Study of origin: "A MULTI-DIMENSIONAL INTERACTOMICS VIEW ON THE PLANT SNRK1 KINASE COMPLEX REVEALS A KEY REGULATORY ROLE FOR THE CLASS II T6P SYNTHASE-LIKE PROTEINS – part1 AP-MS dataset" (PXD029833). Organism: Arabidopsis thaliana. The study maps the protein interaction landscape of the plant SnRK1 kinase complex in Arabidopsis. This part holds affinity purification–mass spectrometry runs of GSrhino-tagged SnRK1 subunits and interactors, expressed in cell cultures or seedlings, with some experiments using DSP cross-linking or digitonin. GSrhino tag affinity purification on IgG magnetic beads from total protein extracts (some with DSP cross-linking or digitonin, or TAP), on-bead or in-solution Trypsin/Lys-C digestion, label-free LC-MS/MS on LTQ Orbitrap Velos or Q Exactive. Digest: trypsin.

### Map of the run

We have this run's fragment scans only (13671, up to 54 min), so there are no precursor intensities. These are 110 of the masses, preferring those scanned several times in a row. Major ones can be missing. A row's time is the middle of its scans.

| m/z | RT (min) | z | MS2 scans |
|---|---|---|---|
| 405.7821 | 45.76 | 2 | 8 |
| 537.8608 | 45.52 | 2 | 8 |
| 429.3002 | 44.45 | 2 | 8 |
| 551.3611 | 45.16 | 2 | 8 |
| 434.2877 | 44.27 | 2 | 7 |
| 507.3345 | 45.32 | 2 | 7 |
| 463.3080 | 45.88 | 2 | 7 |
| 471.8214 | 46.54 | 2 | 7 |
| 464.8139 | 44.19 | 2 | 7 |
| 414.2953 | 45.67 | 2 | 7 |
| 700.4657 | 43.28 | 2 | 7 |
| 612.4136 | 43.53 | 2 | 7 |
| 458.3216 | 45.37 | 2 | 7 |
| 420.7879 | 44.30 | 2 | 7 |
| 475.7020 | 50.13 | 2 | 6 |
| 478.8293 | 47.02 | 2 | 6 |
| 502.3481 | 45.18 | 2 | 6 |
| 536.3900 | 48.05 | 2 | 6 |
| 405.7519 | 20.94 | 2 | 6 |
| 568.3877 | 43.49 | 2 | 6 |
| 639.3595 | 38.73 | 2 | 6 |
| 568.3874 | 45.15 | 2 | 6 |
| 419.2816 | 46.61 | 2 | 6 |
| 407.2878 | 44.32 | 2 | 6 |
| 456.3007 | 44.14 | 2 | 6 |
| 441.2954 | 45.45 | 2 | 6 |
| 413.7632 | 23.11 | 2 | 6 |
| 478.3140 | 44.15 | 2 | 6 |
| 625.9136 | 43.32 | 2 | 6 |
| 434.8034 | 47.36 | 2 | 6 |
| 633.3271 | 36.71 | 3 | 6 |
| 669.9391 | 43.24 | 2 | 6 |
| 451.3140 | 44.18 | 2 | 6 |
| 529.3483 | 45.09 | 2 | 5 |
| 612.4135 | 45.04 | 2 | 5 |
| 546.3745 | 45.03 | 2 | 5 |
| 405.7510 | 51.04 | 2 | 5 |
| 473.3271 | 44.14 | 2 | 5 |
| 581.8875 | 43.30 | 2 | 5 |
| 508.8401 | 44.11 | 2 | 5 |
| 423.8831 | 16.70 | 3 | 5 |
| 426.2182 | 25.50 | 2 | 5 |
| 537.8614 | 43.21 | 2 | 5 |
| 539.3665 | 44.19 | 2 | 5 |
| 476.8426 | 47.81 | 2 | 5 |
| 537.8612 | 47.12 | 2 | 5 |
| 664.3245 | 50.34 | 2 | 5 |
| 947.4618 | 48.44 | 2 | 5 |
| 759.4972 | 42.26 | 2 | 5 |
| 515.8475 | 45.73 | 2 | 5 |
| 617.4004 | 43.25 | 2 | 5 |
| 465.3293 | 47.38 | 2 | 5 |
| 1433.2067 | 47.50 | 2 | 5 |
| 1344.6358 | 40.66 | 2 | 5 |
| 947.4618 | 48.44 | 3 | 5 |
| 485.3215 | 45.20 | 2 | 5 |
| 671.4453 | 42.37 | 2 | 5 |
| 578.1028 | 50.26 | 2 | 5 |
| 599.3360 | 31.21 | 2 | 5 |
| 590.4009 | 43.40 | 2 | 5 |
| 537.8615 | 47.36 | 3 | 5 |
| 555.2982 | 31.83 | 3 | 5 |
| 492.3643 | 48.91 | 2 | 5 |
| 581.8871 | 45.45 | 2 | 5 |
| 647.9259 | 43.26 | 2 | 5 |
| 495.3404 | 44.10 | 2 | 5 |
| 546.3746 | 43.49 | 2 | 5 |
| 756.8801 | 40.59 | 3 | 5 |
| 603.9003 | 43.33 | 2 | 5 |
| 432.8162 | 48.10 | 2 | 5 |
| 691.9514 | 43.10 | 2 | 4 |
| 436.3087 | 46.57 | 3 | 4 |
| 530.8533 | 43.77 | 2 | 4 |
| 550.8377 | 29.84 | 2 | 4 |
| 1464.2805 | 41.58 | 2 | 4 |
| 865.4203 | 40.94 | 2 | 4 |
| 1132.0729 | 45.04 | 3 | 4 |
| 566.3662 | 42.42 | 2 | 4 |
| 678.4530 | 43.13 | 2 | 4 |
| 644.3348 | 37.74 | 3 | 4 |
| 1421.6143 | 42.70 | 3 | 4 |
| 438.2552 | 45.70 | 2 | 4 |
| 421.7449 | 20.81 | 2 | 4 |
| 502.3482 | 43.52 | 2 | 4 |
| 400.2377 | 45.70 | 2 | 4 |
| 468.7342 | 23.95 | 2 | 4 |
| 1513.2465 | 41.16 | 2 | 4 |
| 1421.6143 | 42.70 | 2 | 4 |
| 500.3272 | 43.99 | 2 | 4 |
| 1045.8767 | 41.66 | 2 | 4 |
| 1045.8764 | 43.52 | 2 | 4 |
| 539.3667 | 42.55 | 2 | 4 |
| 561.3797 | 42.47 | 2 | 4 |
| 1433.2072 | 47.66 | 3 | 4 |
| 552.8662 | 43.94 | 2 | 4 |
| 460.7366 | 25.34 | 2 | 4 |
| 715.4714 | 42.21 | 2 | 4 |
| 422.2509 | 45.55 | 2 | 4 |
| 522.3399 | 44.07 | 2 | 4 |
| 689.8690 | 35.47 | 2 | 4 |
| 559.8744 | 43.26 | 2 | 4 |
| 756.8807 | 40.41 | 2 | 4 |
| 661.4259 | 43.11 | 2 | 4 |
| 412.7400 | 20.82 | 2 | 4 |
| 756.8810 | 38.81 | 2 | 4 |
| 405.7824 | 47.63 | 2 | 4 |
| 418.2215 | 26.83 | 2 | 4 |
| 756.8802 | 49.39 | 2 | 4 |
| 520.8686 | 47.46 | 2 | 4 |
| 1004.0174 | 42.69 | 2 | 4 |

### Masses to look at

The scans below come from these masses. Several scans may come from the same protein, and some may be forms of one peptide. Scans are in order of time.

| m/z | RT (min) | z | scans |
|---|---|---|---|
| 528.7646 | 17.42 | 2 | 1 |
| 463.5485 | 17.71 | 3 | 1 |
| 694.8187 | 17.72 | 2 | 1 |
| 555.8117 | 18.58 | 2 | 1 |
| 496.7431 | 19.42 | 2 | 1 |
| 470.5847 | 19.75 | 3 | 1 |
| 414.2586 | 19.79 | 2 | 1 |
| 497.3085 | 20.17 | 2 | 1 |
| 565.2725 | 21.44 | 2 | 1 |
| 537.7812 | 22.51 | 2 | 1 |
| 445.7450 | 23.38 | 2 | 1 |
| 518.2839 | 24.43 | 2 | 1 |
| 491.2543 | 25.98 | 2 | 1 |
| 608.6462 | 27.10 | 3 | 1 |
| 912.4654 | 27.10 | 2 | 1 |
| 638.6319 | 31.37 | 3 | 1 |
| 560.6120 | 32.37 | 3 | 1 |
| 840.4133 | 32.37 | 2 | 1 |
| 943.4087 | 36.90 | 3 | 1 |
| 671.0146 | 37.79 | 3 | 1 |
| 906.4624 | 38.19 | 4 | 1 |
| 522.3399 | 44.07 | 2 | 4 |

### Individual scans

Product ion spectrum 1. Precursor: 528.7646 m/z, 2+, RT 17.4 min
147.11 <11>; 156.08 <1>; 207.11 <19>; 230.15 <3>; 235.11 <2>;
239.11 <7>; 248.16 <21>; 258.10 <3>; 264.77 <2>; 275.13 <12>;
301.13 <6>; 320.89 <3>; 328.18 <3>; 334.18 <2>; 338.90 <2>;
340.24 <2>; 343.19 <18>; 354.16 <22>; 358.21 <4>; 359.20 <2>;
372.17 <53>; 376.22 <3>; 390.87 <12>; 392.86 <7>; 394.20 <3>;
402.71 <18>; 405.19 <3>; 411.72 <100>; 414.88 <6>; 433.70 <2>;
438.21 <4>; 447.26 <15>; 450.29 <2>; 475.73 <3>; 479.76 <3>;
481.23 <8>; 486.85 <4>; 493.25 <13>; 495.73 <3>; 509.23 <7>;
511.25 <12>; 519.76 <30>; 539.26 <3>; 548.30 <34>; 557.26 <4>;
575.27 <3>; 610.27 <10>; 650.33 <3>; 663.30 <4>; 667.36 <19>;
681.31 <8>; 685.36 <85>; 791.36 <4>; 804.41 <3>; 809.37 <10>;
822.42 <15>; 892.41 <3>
Labelled peaks: y1 +K (147.11), y2 +T (248.16), y3 +Q (376.22), y4 +A (447.26), y5 +T (548.30), y6 +H (685.36), y6^2 (343.19), y7 +H (822.42), y7^2 (411.72), y8^2 +Y (493.25), b2 +AY (235.11), b3 +H (372.17), b4 +H (509.23), b5 +T (610.27), b6 +A (681.31), b7 +Q (809.37), b7^2 (405.19), y2-18 (230.15), y3-18 (358.21), y3-17 (359.20), y6-18 (667.36), y6-18^2 (334.18), y7-18 (804.41), y7-18^2 (402.71), b3-18 (354.16), b6-18 (663.30), b7-18 (791.36), b8-18 (892.41), a2 (207.11), a4 (481.23), precursor-18^2 (519.76), int HT (239.11), int HH (275.13), int YH (301.13), int HTAQ (438.21)
Likeliest peptide: AYHHTAQTK, 0.99
Protein: T-complex protein 1 subunit alpha (CCT1, P28769)

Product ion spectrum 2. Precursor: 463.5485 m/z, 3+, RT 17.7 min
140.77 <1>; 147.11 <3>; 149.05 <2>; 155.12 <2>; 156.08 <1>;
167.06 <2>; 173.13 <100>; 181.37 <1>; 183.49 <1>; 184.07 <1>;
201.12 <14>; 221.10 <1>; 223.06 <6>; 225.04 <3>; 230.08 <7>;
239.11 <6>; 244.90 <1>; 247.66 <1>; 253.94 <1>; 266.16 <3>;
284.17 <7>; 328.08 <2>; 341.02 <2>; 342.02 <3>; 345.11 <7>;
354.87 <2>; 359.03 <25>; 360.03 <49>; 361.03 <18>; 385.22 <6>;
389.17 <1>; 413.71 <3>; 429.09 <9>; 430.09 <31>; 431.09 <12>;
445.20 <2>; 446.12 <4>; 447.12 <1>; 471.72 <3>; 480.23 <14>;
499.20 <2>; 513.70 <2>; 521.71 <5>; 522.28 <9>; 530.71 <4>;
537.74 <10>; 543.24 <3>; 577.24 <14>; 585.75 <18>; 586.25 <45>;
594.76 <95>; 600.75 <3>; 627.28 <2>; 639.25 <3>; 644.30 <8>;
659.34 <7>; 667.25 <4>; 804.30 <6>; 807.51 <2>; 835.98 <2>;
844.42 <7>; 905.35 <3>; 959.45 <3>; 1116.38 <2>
Labelled peaks: y1 +K (147.11), y2 +H (284.17), y3 +T (385.22), y4 +H (522.28), y5 +H (659.34), y7 +AN (844.42), y8 +D (959.45), y8^2 (480.23), y9^2 +D (537.74), y10^2 +N (594.76), y11^2 +V (644.30), b2 +TV (201.12), y2-18 (266.16), y7-18^2 (413.71), y8-17^2 (471.72), y10-18^2 (585.75), y10-17^2 (586.25), a2 (173.13), int HT-18 (221.10), int ND (230.08), int HT (239.11), int NDD (345.11), int NHH (389.17)
Likeliest peptide: TVNDDANHHTHK, 0.99
Protein: RAF-like serine/threonine-protein kinase 20 (RAF20, Q9SAJ2)

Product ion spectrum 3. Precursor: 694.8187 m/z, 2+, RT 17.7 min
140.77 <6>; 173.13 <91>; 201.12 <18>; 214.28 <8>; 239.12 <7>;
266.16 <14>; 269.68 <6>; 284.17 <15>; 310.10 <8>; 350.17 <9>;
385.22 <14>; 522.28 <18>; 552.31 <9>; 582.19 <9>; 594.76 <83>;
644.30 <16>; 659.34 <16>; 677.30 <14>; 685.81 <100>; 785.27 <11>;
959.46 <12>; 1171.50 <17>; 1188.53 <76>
The same neutral mass as scan 2, in a different charge state and at about the same time. The peaks in common include that scan's b2, y2, y3, y4, y5, y8, y10^2 and y11^2.
Labelled peaks: y2 +HK (284.17), y3 +T (385.22), y4 +H (522.28), y5 +H (659.34), y8 +DAN (959.46), y10 +ND (1188.53), y10^2 (594.76), y11^2 +V (644.30), b2 +TV (201.12), y2-18 (266.16), y10-17 (1171.50), a2 (173.13), precursor-18^2 (685.81), int HT (239.12)
Likeliest peptide: TVNDDANHHTHK, 0.99
Protein: RAF-like serine/threonine-protein kinase 20 (RAF20, Q9SAJ2)

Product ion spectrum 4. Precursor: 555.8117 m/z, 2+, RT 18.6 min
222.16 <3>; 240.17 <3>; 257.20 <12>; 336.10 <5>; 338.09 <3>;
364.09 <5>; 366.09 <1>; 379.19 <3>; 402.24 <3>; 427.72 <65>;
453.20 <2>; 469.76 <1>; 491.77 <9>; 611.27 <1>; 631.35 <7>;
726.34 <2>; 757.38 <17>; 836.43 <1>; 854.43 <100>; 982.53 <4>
Labelled peaks: y4 (402.24), y7 +PEE (757.38), y7^2 (379.19), y8 +P (854.43), y8^2 (427.72), y9 +K (982.53), y9^2 (491.77), b2 +KK (257.20), b2-17 (240.17), int PPEE (453.20), int PPEETG (611.27)
Likeliest peptide: KKPPEETGPK, 0.85 or none of these, 0.15
Protein: hypothetical protein (AT9943_LOCUS16255, A0A7G2EZI5)

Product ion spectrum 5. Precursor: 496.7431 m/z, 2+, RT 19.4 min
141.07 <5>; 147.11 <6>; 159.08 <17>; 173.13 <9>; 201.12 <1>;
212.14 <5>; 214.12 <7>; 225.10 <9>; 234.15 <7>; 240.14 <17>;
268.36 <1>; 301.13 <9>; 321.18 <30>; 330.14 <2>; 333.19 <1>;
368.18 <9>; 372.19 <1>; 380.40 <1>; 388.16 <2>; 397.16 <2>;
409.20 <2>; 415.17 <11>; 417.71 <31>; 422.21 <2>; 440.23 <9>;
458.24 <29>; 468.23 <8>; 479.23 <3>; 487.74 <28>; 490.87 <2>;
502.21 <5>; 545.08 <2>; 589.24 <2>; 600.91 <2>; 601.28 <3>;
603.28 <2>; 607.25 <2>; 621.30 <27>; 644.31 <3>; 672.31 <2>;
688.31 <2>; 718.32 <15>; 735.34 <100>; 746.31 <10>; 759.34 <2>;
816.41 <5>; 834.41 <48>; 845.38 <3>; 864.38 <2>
Labelled peaks: y1 +K (147.11), y2 +S (234.15), y3 +S (321.18), y4 +H (458.24), y5 +Y (621.30), y6 +N (735.34), y6^2 (368.18), y7 +V (834.41), y7^2 (417.71), y8^2 +T (468.23), b2 +GT (159.08), b4 +VN (372.19), b6 +YH (672.31), b7 +S (759.34), y4-18 (440.23), y5-18 (603.28), y6-17 (718.32), y7-18 (816.41), y7-17^2 (409.20), b2-18 (141.07), b3-18 (240.14), b8-17^2 (415.17), precursor-18^2 (487.74), int TV-28 (173.13), int TV (201.12), int VN (214.12), int HS (225.10), int YH (301.13), int YHS (388.16), int NYHS (502.21)
Likeliest peptide: GTVNYHSSK, 0.99
Protein: Protein MODIFIER OF SNC1 1 (MOS1, Q9SB63)

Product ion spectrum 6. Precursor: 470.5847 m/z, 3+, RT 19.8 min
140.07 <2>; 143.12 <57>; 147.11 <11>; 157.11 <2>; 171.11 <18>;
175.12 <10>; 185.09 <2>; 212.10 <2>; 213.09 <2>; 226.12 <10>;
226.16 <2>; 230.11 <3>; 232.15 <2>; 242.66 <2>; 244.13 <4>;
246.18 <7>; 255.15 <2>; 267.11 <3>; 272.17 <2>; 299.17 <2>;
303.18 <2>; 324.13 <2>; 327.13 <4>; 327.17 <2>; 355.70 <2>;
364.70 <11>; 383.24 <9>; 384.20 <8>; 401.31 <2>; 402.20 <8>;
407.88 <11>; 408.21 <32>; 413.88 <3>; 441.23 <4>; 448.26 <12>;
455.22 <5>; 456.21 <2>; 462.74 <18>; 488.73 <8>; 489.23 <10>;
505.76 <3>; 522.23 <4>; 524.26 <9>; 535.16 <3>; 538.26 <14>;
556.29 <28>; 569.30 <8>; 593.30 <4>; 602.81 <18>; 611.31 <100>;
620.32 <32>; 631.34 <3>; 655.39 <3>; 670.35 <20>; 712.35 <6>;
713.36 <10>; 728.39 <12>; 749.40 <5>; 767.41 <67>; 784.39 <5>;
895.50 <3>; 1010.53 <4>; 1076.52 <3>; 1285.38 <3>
Labelled peaks: y1 +K (147.11), y2 +V (246.18), y3 +H (383.24), y5 +GE (569.30), y6 +T (670.35), y7 +P (767.41), y7^2 (384.20), y8 +K (895.50), y8^2 (448.26), y9 +D (1010.53), y9^2 (505.76), y10^2 +T (556.29), y11^2 +Q (620.32), y11^3 (413.88), b2 +AV (171.11), b3 +Q (299.17), y6-17^2 (327.17), y7-18 (749.40), y11-18^2 (611.31), b9-17^2 (441.23), a2 (143.12), int QT-18 (212.10), int KP (226.16), int QT (230.11), int DK (244.13), int EH (267.11), int PTGEH (522.23)
Likeliest peptide: AVQTDKPTGEHVK, 0.99
Protein: RNA helicase (AT9943_LOCUS18679, A0A7G2FC71)

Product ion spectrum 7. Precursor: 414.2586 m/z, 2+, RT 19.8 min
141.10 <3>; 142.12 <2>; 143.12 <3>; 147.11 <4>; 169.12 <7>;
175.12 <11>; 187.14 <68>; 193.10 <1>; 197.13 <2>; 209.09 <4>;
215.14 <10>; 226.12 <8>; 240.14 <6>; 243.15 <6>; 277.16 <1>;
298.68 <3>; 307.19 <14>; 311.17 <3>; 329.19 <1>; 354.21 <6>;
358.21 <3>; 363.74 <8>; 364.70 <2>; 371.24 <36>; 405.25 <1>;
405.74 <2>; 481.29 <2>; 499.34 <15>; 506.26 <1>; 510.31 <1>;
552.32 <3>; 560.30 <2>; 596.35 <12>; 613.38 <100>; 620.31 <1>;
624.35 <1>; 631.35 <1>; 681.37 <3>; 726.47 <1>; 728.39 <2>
Labelled peaks: y1 +R (175.12), y3 +PV (371.24), y4 +K (499.34), y5 +N (613.38), y5^2 (307.19), y6 +I (726.47), y6^2 (363.74), b2 +TI (215.14), b3 +N (329.19), y3-17 (354.21), y5-17 (596.35), y5-17^2 (298.68), b2-18 (197.13), b3-18 (311.17), a2 (187.14), precursor-18^2 (405.25), int NK (243.15)
Likeliest peptide: TINKPVR, 0.98
Protein: THO complex subunit 4D (ALY4, Q6NQ72)

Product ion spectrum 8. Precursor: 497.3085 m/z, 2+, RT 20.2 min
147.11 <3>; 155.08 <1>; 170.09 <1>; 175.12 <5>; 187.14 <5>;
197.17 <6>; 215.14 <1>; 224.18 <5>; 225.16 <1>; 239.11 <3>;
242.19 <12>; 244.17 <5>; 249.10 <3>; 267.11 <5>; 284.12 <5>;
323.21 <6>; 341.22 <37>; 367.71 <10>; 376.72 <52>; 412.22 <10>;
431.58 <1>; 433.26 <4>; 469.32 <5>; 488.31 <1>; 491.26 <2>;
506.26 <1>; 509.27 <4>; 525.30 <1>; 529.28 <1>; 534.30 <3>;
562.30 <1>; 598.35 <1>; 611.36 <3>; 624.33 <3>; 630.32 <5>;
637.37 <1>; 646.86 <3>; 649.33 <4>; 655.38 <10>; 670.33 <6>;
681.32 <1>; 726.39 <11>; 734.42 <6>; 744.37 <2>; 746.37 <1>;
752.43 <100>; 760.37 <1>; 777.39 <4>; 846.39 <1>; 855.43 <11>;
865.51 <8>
Labelled peaks: y1 +K (147.11), y2 +P (244.17), y3 +P (341.22), y4 +K (469.32), y6 +GE (655.38), y7 +P (752.43), y7^2 (376.72), y8 +L (865.51), y8^2 (433.26), b2 +KL (242.19), b5 +PGE (525.30), y3-18 (323.21), y6-18 (637.37), y7-18 (734.42), y7-18^2 (367.71), b2-18 (224.18), b2-17 (225.16), precursor-18^2 (488.31), int PG (155.08), int PGE (284.12), int PGEK (412.22), int PGEKP (509.27)
Likeliest peptide: KLPGEKPPK, 0.99
Protein: Ribosome biogenesis regulatory protein homolog (At2g37990, Q9SH88)

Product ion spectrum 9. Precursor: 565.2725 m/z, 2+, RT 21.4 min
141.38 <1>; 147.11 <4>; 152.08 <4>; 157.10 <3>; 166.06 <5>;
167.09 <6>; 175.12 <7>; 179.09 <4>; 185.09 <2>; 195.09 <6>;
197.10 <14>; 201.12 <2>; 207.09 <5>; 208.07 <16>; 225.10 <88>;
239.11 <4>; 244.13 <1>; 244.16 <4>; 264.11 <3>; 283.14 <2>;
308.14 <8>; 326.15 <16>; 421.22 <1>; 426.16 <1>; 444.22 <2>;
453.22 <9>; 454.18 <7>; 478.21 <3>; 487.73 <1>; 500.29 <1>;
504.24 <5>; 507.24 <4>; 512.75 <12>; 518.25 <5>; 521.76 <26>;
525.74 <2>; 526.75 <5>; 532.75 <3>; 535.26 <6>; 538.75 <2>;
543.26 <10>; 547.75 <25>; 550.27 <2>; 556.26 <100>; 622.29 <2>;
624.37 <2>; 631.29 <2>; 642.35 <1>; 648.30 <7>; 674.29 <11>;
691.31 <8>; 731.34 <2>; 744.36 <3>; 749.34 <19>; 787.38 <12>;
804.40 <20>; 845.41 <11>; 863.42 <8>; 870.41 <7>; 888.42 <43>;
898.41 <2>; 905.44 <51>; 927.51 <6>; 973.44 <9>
Labelled peaks: none
Likeliest peptide: no peptide assigned

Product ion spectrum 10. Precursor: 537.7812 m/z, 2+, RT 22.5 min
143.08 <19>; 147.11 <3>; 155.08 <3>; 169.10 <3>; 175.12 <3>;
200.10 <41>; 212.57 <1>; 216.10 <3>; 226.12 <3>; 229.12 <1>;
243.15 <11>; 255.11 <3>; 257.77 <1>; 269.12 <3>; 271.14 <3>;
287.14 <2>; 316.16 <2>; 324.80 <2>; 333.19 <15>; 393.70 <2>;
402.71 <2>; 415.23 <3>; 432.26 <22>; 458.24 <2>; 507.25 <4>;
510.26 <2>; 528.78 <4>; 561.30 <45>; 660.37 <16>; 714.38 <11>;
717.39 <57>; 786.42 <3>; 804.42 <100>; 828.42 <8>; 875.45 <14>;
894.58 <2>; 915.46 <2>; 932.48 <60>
Labelled peaks: y1 +R (175.12), y3 +GT (333.19), y4 +V (432.26), y5 +E (561.30), y6 +V (660.37), y7 +G (717.39), y8 +S (804.42), y8^2 (402.71), y9 +A (875.45), y10 +G (932.48), b2 +AA (143.08), b3 +G (200.10), b4 +A (271.14), y3-17 (316.16), y4-17 (415.23), a4 (243.15), precursor-18^2 (528.78), int GAS (216.10), int VE (229.12), int AGAS (287.14)
Likeliest peptide: AAGASGVEVGTR, 0.99
Protein: THO complex subunit 4D (ALY4, Q6NQ72)

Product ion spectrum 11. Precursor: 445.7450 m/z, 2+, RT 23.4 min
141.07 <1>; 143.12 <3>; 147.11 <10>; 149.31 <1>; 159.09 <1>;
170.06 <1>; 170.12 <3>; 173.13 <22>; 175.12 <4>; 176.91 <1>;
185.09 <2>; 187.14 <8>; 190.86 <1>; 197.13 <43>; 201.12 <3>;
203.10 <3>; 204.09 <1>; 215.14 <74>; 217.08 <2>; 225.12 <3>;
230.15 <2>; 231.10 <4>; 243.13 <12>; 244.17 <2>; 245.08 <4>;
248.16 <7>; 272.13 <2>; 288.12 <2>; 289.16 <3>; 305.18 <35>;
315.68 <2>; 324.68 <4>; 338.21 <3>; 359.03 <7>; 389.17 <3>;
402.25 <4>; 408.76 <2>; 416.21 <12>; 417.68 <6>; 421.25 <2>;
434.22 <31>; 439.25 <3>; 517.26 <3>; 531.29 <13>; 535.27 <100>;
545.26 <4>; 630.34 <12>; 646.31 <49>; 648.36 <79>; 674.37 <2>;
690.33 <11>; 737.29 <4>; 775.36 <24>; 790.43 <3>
Labelled peaks: y1 +K (147.11), y2 +T (248.16), y3 +G (305.18), y4 +E (434.22), y5 +T (535.27), y6 +L (648.36), y6^2 (324.68), b2 +EI (243.13), y2-18 (230.15), y4-18 (416.21), y5-18 (517.26), y6-18 (630.34), y6-18^2 (315.68), b2-18 (225.12), b3-18 (338.21), b4-18 (439.25), a2 (215.14), int TE-28 (203.10), int TE (231.10), int TEG (288.12), int TEGT (389.17)
Likeliest peptide: EILTEGTK, 0.99
Protein: Ribosome biogenesis regulatory protein homolog (At2g37990, Q9SH88)

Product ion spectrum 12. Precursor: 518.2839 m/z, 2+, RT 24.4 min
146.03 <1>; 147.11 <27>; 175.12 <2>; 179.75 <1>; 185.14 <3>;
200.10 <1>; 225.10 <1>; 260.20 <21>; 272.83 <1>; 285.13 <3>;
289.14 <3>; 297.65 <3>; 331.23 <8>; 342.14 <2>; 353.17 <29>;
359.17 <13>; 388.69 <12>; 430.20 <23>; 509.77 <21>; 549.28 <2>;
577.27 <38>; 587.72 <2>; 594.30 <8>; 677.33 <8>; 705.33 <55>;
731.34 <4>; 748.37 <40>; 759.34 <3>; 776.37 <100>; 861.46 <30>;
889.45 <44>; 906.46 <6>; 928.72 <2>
Labelled peaks: y1 +K (147.11), y2 +L (260.20), y3 +A (331.23), b3 +RSD (359.17), b4 +A (430.20), b5 +F (577.27), b5^2 (289.14), b6 +Q (705.33), b6^2 (353.17), b7 +A (776.37), b7^2 (388.69), b8 +L (889.45), b3-17 (342.14), b7-17 (759.34), a5 (549.28), a6 (677.33), a7 (748.37), a8 (861.46), precursor-17^2 (509.77), int QA (200.10)
Likeliest peptide: RSDAFQALK, 0.99
Protein: THO complex subunit 4D (ALY4, Q6NQ72)

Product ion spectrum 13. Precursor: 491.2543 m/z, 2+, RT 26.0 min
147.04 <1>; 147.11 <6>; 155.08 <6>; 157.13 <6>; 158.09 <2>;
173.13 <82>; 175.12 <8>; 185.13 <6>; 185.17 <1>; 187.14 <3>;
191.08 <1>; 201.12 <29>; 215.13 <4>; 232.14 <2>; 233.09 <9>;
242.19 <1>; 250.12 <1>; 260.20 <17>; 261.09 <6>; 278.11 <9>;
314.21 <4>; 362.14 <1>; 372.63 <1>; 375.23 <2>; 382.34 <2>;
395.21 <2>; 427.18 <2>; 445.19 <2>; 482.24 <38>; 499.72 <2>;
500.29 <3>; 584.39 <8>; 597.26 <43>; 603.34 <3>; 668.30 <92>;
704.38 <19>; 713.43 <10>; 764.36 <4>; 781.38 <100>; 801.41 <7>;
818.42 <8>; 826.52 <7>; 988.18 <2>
Labelled peaks: y1 +R (175.12), y2 +G (232.14), y3 +Y (395.21), y4 +S (482.24), y5 +D (597.26), y6 +A (668.30), y7 +I (781.38), b2 +SI (201.12), b3 +I (314.21), y1-17 (158.09), y7-17 (764.36), a2 (173.13), int IA-28 (157.13), int IA (185.13)
Likeliest peptide: SIIADSYGR, 0.99
Protein: DEAD-box ATP-dependent RNA helicase 53, mitochondrial (RH53, Q9LUW5)

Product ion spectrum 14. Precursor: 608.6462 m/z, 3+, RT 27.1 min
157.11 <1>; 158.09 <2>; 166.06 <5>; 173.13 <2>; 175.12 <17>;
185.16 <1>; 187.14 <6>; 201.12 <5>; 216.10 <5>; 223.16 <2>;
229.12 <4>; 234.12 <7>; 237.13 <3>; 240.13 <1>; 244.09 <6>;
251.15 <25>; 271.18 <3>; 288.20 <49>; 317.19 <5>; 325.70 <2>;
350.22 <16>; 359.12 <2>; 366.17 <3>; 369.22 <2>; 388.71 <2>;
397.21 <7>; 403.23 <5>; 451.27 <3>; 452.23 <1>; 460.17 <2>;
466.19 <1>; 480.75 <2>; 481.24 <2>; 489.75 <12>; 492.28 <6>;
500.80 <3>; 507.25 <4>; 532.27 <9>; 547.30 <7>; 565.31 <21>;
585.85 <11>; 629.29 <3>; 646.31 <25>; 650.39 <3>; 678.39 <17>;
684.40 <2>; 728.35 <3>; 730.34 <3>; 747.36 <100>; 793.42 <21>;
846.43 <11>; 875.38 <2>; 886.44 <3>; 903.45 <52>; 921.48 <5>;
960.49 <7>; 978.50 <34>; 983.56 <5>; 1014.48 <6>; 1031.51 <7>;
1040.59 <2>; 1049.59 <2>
Labelled peaks: y1 +R (175.12), y2 +I (288.20), y3 +D (403.23), y4 +E (532.27), y5 +N (646.31), y6 +T (747.36), y7 +V (846.43), y8 +G (903.45), y8^2 (452.23), y9 +Q (1031.51), b2 +LH (251.15), b3 +V (350.22), b4 +T (451.27), b5 +N (565.31), b6 +L (678.39), b7 +D (793.42), b7^2 (397.21), b8 +Q (921.48), b9 +G (978.50), b9^2 (489.75), y1-18 (157.11), y1-17 (158.09), y2-17 (271.18), y5-17 (629.29), y6-17 (730.34), y9-17 (1014.48), y9-18^2 (507.25), b5-18 (547.30), b9-18 (960.49), b9-18^2 (480.75), b9-17^2 (481.24), a2 (223.16), a6 (650.39), int VT-28 (173.13), int VT (201.12), int TN (216.10), int LD (229.12), int HV (237.13), int DQ (244.09), int NED (359.12), int TNED (460.17)
Likeliest peptide: LHVTNLDQGVTNEDIR, 0.99
Protein: THO complex subunit 4D (ALY4, Q6NQ72)

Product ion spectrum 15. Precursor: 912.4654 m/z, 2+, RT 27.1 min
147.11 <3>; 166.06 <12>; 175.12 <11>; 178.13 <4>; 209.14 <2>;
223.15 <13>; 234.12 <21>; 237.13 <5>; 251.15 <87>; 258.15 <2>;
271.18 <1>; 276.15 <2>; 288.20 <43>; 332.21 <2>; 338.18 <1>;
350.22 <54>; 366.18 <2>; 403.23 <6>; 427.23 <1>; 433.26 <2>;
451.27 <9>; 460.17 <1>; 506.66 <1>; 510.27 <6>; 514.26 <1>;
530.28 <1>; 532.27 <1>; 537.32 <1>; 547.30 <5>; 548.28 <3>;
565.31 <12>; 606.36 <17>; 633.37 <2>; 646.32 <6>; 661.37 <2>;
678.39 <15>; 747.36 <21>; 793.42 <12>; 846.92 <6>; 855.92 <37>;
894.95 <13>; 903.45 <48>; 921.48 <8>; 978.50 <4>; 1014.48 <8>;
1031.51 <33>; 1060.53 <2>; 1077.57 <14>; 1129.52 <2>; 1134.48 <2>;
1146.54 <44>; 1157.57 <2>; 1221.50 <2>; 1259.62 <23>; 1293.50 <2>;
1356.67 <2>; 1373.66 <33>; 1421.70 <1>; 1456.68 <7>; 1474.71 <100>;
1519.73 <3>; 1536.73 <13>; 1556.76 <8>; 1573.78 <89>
Same neutral mass as scan 14, in a different charge state and at about the same time. Shared peaks include scan 14's y1, y2, y3, y4, y5, y6, y8 and y9.
Labelled peaks: y1 +R (175.12), y2 +I (288.20), y3 +D (403.23), y4 +E (532.27), y5 +N (646.32), y6 +T (747.36), y8 +GV (903.45), y9 +Q (1031.51), y10 +D (1146.54), y11 +L (1259.62), y12 +N (1373.66), y13 +T (1474.71), y14 +V (1573.78), y15^2 +H (855.92), b2 +LH (251.15), b3 +V (350.22), b4 +T (451.27), b5 +N (565.31), b6 +L (678.39), b7 +D (793.42), b8 +Q (921.48), b9 +G (978.50), b10 +V (1077.57), b13 +TNE (1421.70), b14 +D (1536.73), y2-17 (271.18), y4-18 (514.26), y9-17 (1014.48), y14-17 (1556.76), y15-18^2 (846.92), b3-18 (332.21), b4-18 (433.26), b5-18 (547.30), b5-17 (548.28), b6-17 (661.37), a2 (223.15), a5 (537.32), int HV-28 (209.14), int HV (237.13), int GVT (258.15), int TNED (460.17)
Likeliest peptide: LHVTNLDQGVTNEDIR, 0.99
Protein: THO complex subunit 4D (ALY4, Q6NQ72)

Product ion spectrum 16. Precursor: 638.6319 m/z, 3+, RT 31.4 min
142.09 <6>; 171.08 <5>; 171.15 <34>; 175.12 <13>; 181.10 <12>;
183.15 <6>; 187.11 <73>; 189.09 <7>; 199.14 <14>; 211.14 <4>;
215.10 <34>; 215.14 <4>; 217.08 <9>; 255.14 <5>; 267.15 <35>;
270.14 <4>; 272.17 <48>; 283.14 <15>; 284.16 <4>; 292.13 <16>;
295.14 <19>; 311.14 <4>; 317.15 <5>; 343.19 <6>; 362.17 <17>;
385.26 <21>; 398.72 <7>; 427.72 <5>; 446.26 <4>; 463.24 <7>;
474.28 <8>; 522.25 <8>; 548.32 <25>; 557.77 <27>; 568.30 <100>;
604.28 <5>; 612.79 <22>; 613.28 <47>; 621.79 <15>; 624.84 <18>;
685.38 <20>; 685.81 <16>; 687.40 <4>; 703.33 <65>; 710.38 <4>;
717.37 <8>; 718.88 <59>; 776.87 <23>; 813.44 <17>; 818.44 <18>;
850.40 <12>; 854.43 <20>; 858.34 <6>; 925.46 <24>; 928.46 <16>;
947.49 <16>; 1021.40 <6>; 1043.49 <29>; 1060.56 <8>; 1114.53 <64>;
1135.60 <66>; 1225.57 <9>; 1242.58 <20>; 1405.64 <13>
Labelled peaks: y1 +R (175.12), y2 +P (272.17), y3 +I (385.26), y4 +Y (548.32), y5 +H (685.38), y5^2 (343.19), y6 +Q (813.44), y7 +D (928.46), y8 +D (1043.49), y8^2 (522.25), y9 +A (1114.53), y9^2 (557.77), y10 +Q (1242.58), y10^2 (621.79), y11 +Y (1405.64), y11^2 (703.33), y12^2 +F (776.87), y13^2 +F (850.40), b2 +DV (215.10), b3 +F (362.17), y2-17 (255.14), y10-17 (1225.57), y10-18^2 (612.79), y10-17^2 (613.28), a2 (187.11), int IP-28 (183.15), int IP (211.14), int FF-28 (267.15), int FY-28 (283.14), int YQ (292.13), int FF (295.14), int FY (311.14)
Likeliest peptide: DVFFYQADDQHYIPR, 0.99
Protein: Tubulin gamma-2 chain (TUBG2, P38558) (or a close relative)
Another precursor seems to contribute: TDLEMQIEGLK, 2+, precursor 638.83. Ions: b2 (217.08), y4 (446.26), y6 (687.40), y7 (818.44), y8 (947.49), y9 (1060.56)

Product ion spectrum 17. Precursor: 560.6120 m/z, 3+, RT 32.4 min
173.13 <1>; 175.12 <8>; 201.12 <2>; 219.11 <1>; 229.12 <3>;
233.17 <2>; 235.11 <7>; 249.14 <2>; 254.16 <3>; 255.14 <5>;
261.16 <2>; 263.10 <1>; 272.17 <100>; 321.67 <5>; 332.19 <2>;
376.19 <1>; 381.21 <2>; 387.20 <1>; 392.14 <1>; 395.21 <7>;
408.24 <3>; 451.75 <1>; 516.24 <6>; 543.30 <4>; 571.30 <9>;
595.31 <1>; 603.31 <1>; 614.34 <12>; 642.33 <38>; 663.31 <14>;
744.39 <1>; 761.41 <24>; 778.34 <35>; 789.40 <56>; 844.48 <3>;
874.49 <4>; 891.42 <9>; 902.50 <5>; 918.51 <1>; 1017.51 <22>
Labelled peaks: y1 +R (175.12), y2 +P (272.17), y3 +D (387.20), y4 +E (516.24), y5 +F (663.31), y6 +D (778.34), y7 +L (891.42), b2 +RP (254.16), b4 +PG (408.24), b5 +Y (571.30), b6 +A (642.33), b6^2 (321.67), b7 +F (789.40), b7^2 (395.21), b8 +L (902.50), b8^2 (451.75), b9 +D (1017.51), y2-17 (255.14), a5 (543.30), a6 (614.34), a7 (761.41), a8 (874.49), int LD-28 (201.12), int AF (219.11), int LD (229.12), int FL-28 (233.17), int YA (235.11), int FL (261.16), int DF (263.10), int FLD (376.19), int DFE (392.14)
Likeliest peptide: RPPGYAFLDFEDPR, 0.99
Protein: Serine/arginine-rich splicing factor RSZ22 (RSZ22, O81126)

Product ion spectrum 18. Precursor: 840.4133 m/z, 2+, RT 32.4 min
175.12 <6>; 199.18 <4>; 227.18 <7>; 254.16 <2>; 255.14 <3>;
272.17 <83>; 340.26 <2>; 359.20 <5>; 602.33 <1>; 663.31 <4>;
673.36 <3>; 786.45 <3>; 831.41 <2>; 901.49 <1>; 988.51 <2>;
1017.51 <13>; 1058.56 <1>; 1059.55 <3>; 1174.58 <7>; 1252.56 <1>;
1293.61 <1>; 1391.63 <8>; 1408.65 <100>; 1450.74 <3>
The same neutral mass as scan 17, at another charge and at about the same time. The peaks in common include that scan's b2, b9, y1, y2 and y5.
Labelled peaks: y1 +R (175.12), y2 +P (272.17), y5 +FED (663.31), b2 +RP (254.16), b9 (1017.51), b12 +FED (1408.65), y2-17 (255.14), b12-17 (1391.63), precursor-18^2 (831.41)
Likeliest peptide: RPPGYAFLDFEDPR, 0.90
Protein: Serine/arginine-rich splicing factor RSZ22 (RSZ22, O81126)

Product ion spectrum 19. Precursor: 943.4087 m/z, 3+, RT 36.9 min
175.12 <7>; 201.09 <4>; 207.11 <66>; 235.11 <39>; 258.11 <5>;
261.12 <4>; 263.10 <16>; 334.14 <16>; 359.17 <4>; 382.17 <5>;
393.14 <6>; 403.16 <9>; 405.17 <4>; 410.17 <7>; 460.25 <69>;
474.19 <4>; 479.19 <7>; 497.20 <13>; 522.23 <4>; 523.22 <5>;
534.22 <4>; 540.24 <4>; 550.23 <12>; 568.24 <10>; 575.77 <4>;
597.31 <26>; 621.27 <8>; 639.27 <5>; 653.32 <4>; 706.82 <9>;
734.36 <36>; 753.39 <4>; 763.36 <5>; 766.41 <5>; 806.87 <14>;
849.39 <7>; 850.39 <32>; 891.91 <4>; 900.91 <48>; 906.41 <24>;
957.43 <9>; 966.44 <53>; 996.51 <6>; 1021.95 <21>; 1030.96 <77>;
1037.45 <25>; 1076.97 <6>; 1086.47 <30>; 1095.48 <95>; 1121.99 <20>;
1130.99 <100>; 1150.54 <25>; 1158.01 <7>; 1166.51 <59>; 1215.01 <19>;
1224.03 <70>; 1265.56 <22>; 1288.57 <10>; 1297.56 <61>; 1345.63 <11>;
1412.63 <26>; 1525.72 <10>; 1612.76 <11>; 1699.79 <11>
Labelled peaks: y1 +R (175.12), y4 +PST (460.25), y5 +H (597.31), y6 +H (734.36), y7 +D (849.39), y8 +G (906.41), y9 +M (1037.45), y10 +I (1150.54), y10^2 (575.77), y11 +D (1265.56), y12 +F (1412.63), y12^2 (706.82), y13 +L (1525.72), y13^2 (763.36), y14 +S (1612.76), y14^2 (806.87), y15^2 +S (850.39), y16^2 +T (900.91), y17^2 +M (966.44), y18^2 +E (1030.96), y19^2 +E (1095.48), y20^2 +A (1130.99), y21^2 +A (1166.51), y22^2 +D (1224.03), y23^2 +F (1297.56), b2 +SF (235.11), b3 +F (382.17), b4 +D (497.20), b5 +A (568.24), b6 +A (639.27), y16-18^2 (891.91), y17-18^2 (957.43), y18-18^2 (1021.95), y19-18^2 (1086.47), y20-18^2 (1121.99), y21-17^2 (1158.01), y22-18^2 (1215.01), b4-18 (479.19), b5-18 (550.23), b6-18 (621.27), a2 (207.11), a5 (540.24), int AE (201.09), int DAA (258.11), int FD (263.10), int FDA (334.14), int FDAA (405.17), int FFD (410.17)
Likeliest peptide: SFFDAAEEMTSSLFDIMGDHHPSTR, 0.90
Protein: Mal d 1-associated protein (C24_LOCUS9888, A0A5S9X4G4)

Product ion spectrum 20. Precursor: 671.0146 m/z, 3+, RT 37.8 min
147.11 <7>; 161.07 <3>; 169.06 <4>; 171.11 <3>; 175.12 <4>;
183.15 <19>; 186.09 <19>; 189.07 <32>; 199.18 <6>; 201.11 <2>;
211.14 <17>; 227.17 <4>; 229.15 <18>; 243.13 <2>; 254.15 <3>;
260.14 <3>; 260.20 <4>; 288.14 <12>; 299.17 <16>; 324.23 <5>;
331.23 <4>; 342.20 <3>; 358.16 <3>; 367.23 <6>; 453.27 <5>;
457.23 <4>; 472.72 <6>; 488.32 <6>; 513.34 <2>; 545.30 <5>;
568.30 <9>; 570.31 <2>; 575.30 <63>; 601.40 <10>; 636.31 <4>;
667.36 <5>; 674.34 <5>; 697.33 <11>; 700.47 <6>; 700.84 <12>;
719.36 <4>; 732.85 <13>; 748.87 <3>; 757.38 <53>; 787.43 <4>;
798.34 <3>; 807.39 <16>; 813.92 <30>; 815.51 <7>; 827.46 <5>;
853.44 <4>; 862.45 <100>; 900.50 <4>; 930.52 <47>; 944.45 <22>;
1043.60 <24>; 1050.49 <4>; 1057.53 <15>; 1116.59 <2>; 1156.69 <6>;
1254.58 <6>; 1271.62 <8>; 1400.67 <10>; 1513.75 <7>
Labelled peaks: y1 +K (147.11), y2 +I (260.20), y3 +A (331.23), y7 (807.39), y8 +H (944.45), y8^2 (472.72), y9 +L (1057.53), y11 +DV (1271.62), y11^2 (636.31), y12 +E (1400.67), y12^2 (700.84), y13 +L (1513.75), y13^2 (757.38), y14^2 +L (813.92), y15^2 +P (862.45), y15^3 (575.30), b2 +MG (189.07), b3 +V (288.14), y13-17^2 (748.87), y15-18^2 (853.44), a2 (161.07), a3 (260.14), int PL-28 (183.15), int LL-28 (199.18), int PL (211.14), int LL (227.17), int LE (243.13), int GVP (254.15), int PLL (324.23), int LED (358.16), int GVPL (367.23), int PLLE (453.27), int LEDV (457.23), int PLLED (568.30), int PLLEDV (667.36)
Likeliest peptide: MGVPLLEDVLHSMEEAIK, 0.99
Protein: Multiple inositol polyphosphate phosphatase 1 (AT9943_LOCUS815, A0A7G2DS08)

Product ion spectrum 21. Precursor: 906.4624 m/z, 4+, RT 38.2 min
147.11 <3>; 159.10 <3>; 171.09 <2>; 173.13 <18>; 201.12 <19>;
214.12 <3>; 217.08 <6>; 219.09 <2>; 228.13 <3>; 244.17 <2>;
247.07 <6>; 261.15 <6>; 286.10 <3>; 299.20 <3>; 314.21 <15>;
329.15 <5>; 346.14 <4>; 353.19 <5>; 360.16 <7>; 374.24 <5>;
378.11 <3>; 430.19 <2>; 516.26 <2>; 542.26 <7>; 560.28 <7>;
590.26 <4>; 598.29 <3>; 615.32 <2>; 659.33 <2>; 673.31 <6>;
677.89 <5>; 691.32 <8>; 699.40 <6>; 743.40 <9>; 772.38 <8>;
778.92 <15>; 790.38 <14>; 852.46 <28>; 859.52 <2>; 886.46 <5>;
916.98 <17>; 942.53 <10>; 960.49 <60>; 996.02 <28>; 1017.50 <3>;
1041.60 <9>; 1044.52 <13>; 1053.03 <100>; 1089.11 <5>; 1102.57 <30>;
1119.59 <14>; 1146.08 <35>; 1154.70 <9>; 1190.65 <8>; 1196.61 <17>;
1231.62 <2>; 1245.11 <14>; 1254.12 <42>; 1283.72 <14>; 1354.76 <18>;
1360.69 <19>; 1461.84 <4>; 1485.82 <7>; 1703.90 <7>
Labelled peaks: y1 +K (147.11), y2 +N (261.15), y3 +L (374.24), y6 +PEV (699.40), y8 +SR (942.53), y9 +V (1041.60), y10 +I (1154.70), y11 +E (1283.72), y12 +A (1354.76), y12^2 (677.89), y13 +M (1485.82), y13^2 (743.40), y14^2 +A (778.92), y15 +F (1703.90), y15^2 (852.46), y16^2 +E (916.98), y18^2 +AS (996.02), y19^2 +N (1053.03), y20^2 +V (1102.57), y21^2 +S (1146.08), y22^2 +T (1196.61), y23^2 +D (1254.12), y26^2 +GGV (1360.69), b2 +SL (201.12), b3 +L (314.21), b5 +MD (560.28), b6 +M (691.32), b7 +V (790.38), b9 +LG (960.49), b10 +G (1017.50), b12 +VD (1231.62), y19-17^2 (1044.52), y23-18^2 (1245.11), b5-18 (542.26), b6-18 (673.31), b7-18 (772.38), a2 (173.13), int VN (214.12), int DT (217.08), int LN (228.13), int MD (247.07), int GGVD (329.15), int DMV (346.14), int LMD (360.16), int MDM (378.11)
Likeliest peptide: SLLMDMVLGGVDTSVNASEFAMAEIVSRPEVLNK, 0.99
Protein: Cytochrome P450, family 706, subfamily A, polypeptide 1 (CYP706A1, F4JLY4)

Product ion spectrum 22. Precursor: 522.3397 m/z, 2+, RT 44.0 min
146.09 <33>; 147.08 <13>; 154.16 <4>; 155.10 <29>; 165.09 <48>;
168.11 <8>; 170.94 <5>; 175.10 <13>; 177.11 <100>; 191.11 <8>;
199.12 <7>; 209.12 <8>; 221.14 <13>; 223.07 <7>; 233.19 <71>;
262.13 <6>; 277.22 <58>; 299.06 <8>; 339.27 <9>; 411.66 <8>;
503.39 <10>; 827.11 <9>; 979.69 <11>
Labelled peaks: none
Likeliest peptide: unassigned

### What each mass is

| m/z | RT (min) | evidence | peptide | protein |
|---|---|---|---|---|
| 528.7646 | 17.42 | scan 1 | AYHHTAQTK | CCT1 |
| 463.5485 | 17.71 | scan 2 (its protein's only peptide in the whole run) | TVNDDANHHTHK | RAF20 (rests on one peptide) |
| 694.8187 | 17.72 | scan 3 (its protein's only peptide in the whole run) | TVNDDANHHTHK | RAF20 (rests on one peptide) |
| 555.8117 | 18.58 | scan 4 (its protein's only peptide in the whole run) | KKPPEETGPK | hypothetical protein (A0A7G2EZI5) (rests on one peptide) |
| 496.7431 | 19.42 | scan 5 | GTVNYHSSK | MOS1 |
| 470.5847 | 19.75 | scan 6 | AVQTDKPTGEHVK | RNA helicase (A0A7G2FC71) |
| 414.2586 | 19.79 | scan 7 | TINKPVR | ALY4 |
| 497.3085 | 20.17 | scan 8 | KLPGEKPPK | At2g37990 |
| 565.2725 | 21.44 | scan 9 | unknown | - |
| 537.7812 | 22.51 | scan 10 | AAGASGVEVGTR | ALY4 |
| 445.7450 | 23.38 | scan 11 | EILTEGTK | At2g37990 |
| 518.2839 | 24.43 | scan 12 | RSDAFQALK | ALY4 |
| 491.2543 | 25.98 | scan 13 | SIIADSYGR | RH53 |
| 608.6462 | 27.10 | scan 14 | LHVTNLDQGVTNEDIR | ALY4 |
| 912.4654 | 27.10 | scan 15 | LHVTNLDQGVTNEDIR | ALY4 |
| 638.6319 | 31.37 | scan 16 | DVFFYQADDQHYIPR | TUBG2 (or a close relative) |
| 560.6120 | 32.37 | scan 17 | RPPGYAFLDFEDPR | RSZ22 |
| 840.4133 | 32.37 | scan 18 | RPPGYAFLDFEDPR | RSZ22 |
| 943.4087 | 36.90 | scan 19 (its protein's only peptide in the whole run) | SFFDAAEEMTSSLFDIMGDHHPSTR | Mal d 1-associated protein (A0A5S9X4G4) (rests on one peptide) |
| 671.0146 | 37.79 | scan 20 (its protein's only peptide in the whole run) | MGVPLLEDVLHSMEEAIK | Multiple inositol polyphosphate phosphatase 1 (A0A7G2DS08) (rests on one peptide) |
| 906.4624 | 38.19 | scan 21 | SLLMDMVLGGVDTSVNASEFAMAEIVSRPEVLNK | CYP706A1 |
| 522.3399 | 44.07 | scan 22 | likely a PEG-type polymer or detergent, in a series 44.026 Da apart in neutral mass | - |

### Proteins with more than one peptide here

- Scans 7, 10, 12, 14 and 15: 4 peptides of THO complex subunit 4D (ALY4, Q6NQ72). These scans cover residues 59-65, 83-110 and 143-151 of its 288 residues.
- Scans 8 and 11: 2 peptides of Ribosome biogenesis regulatory protein homolog (At2g37990, Q9SH88). These scans cover residues 40-47 and 230-238 of its 318 residues.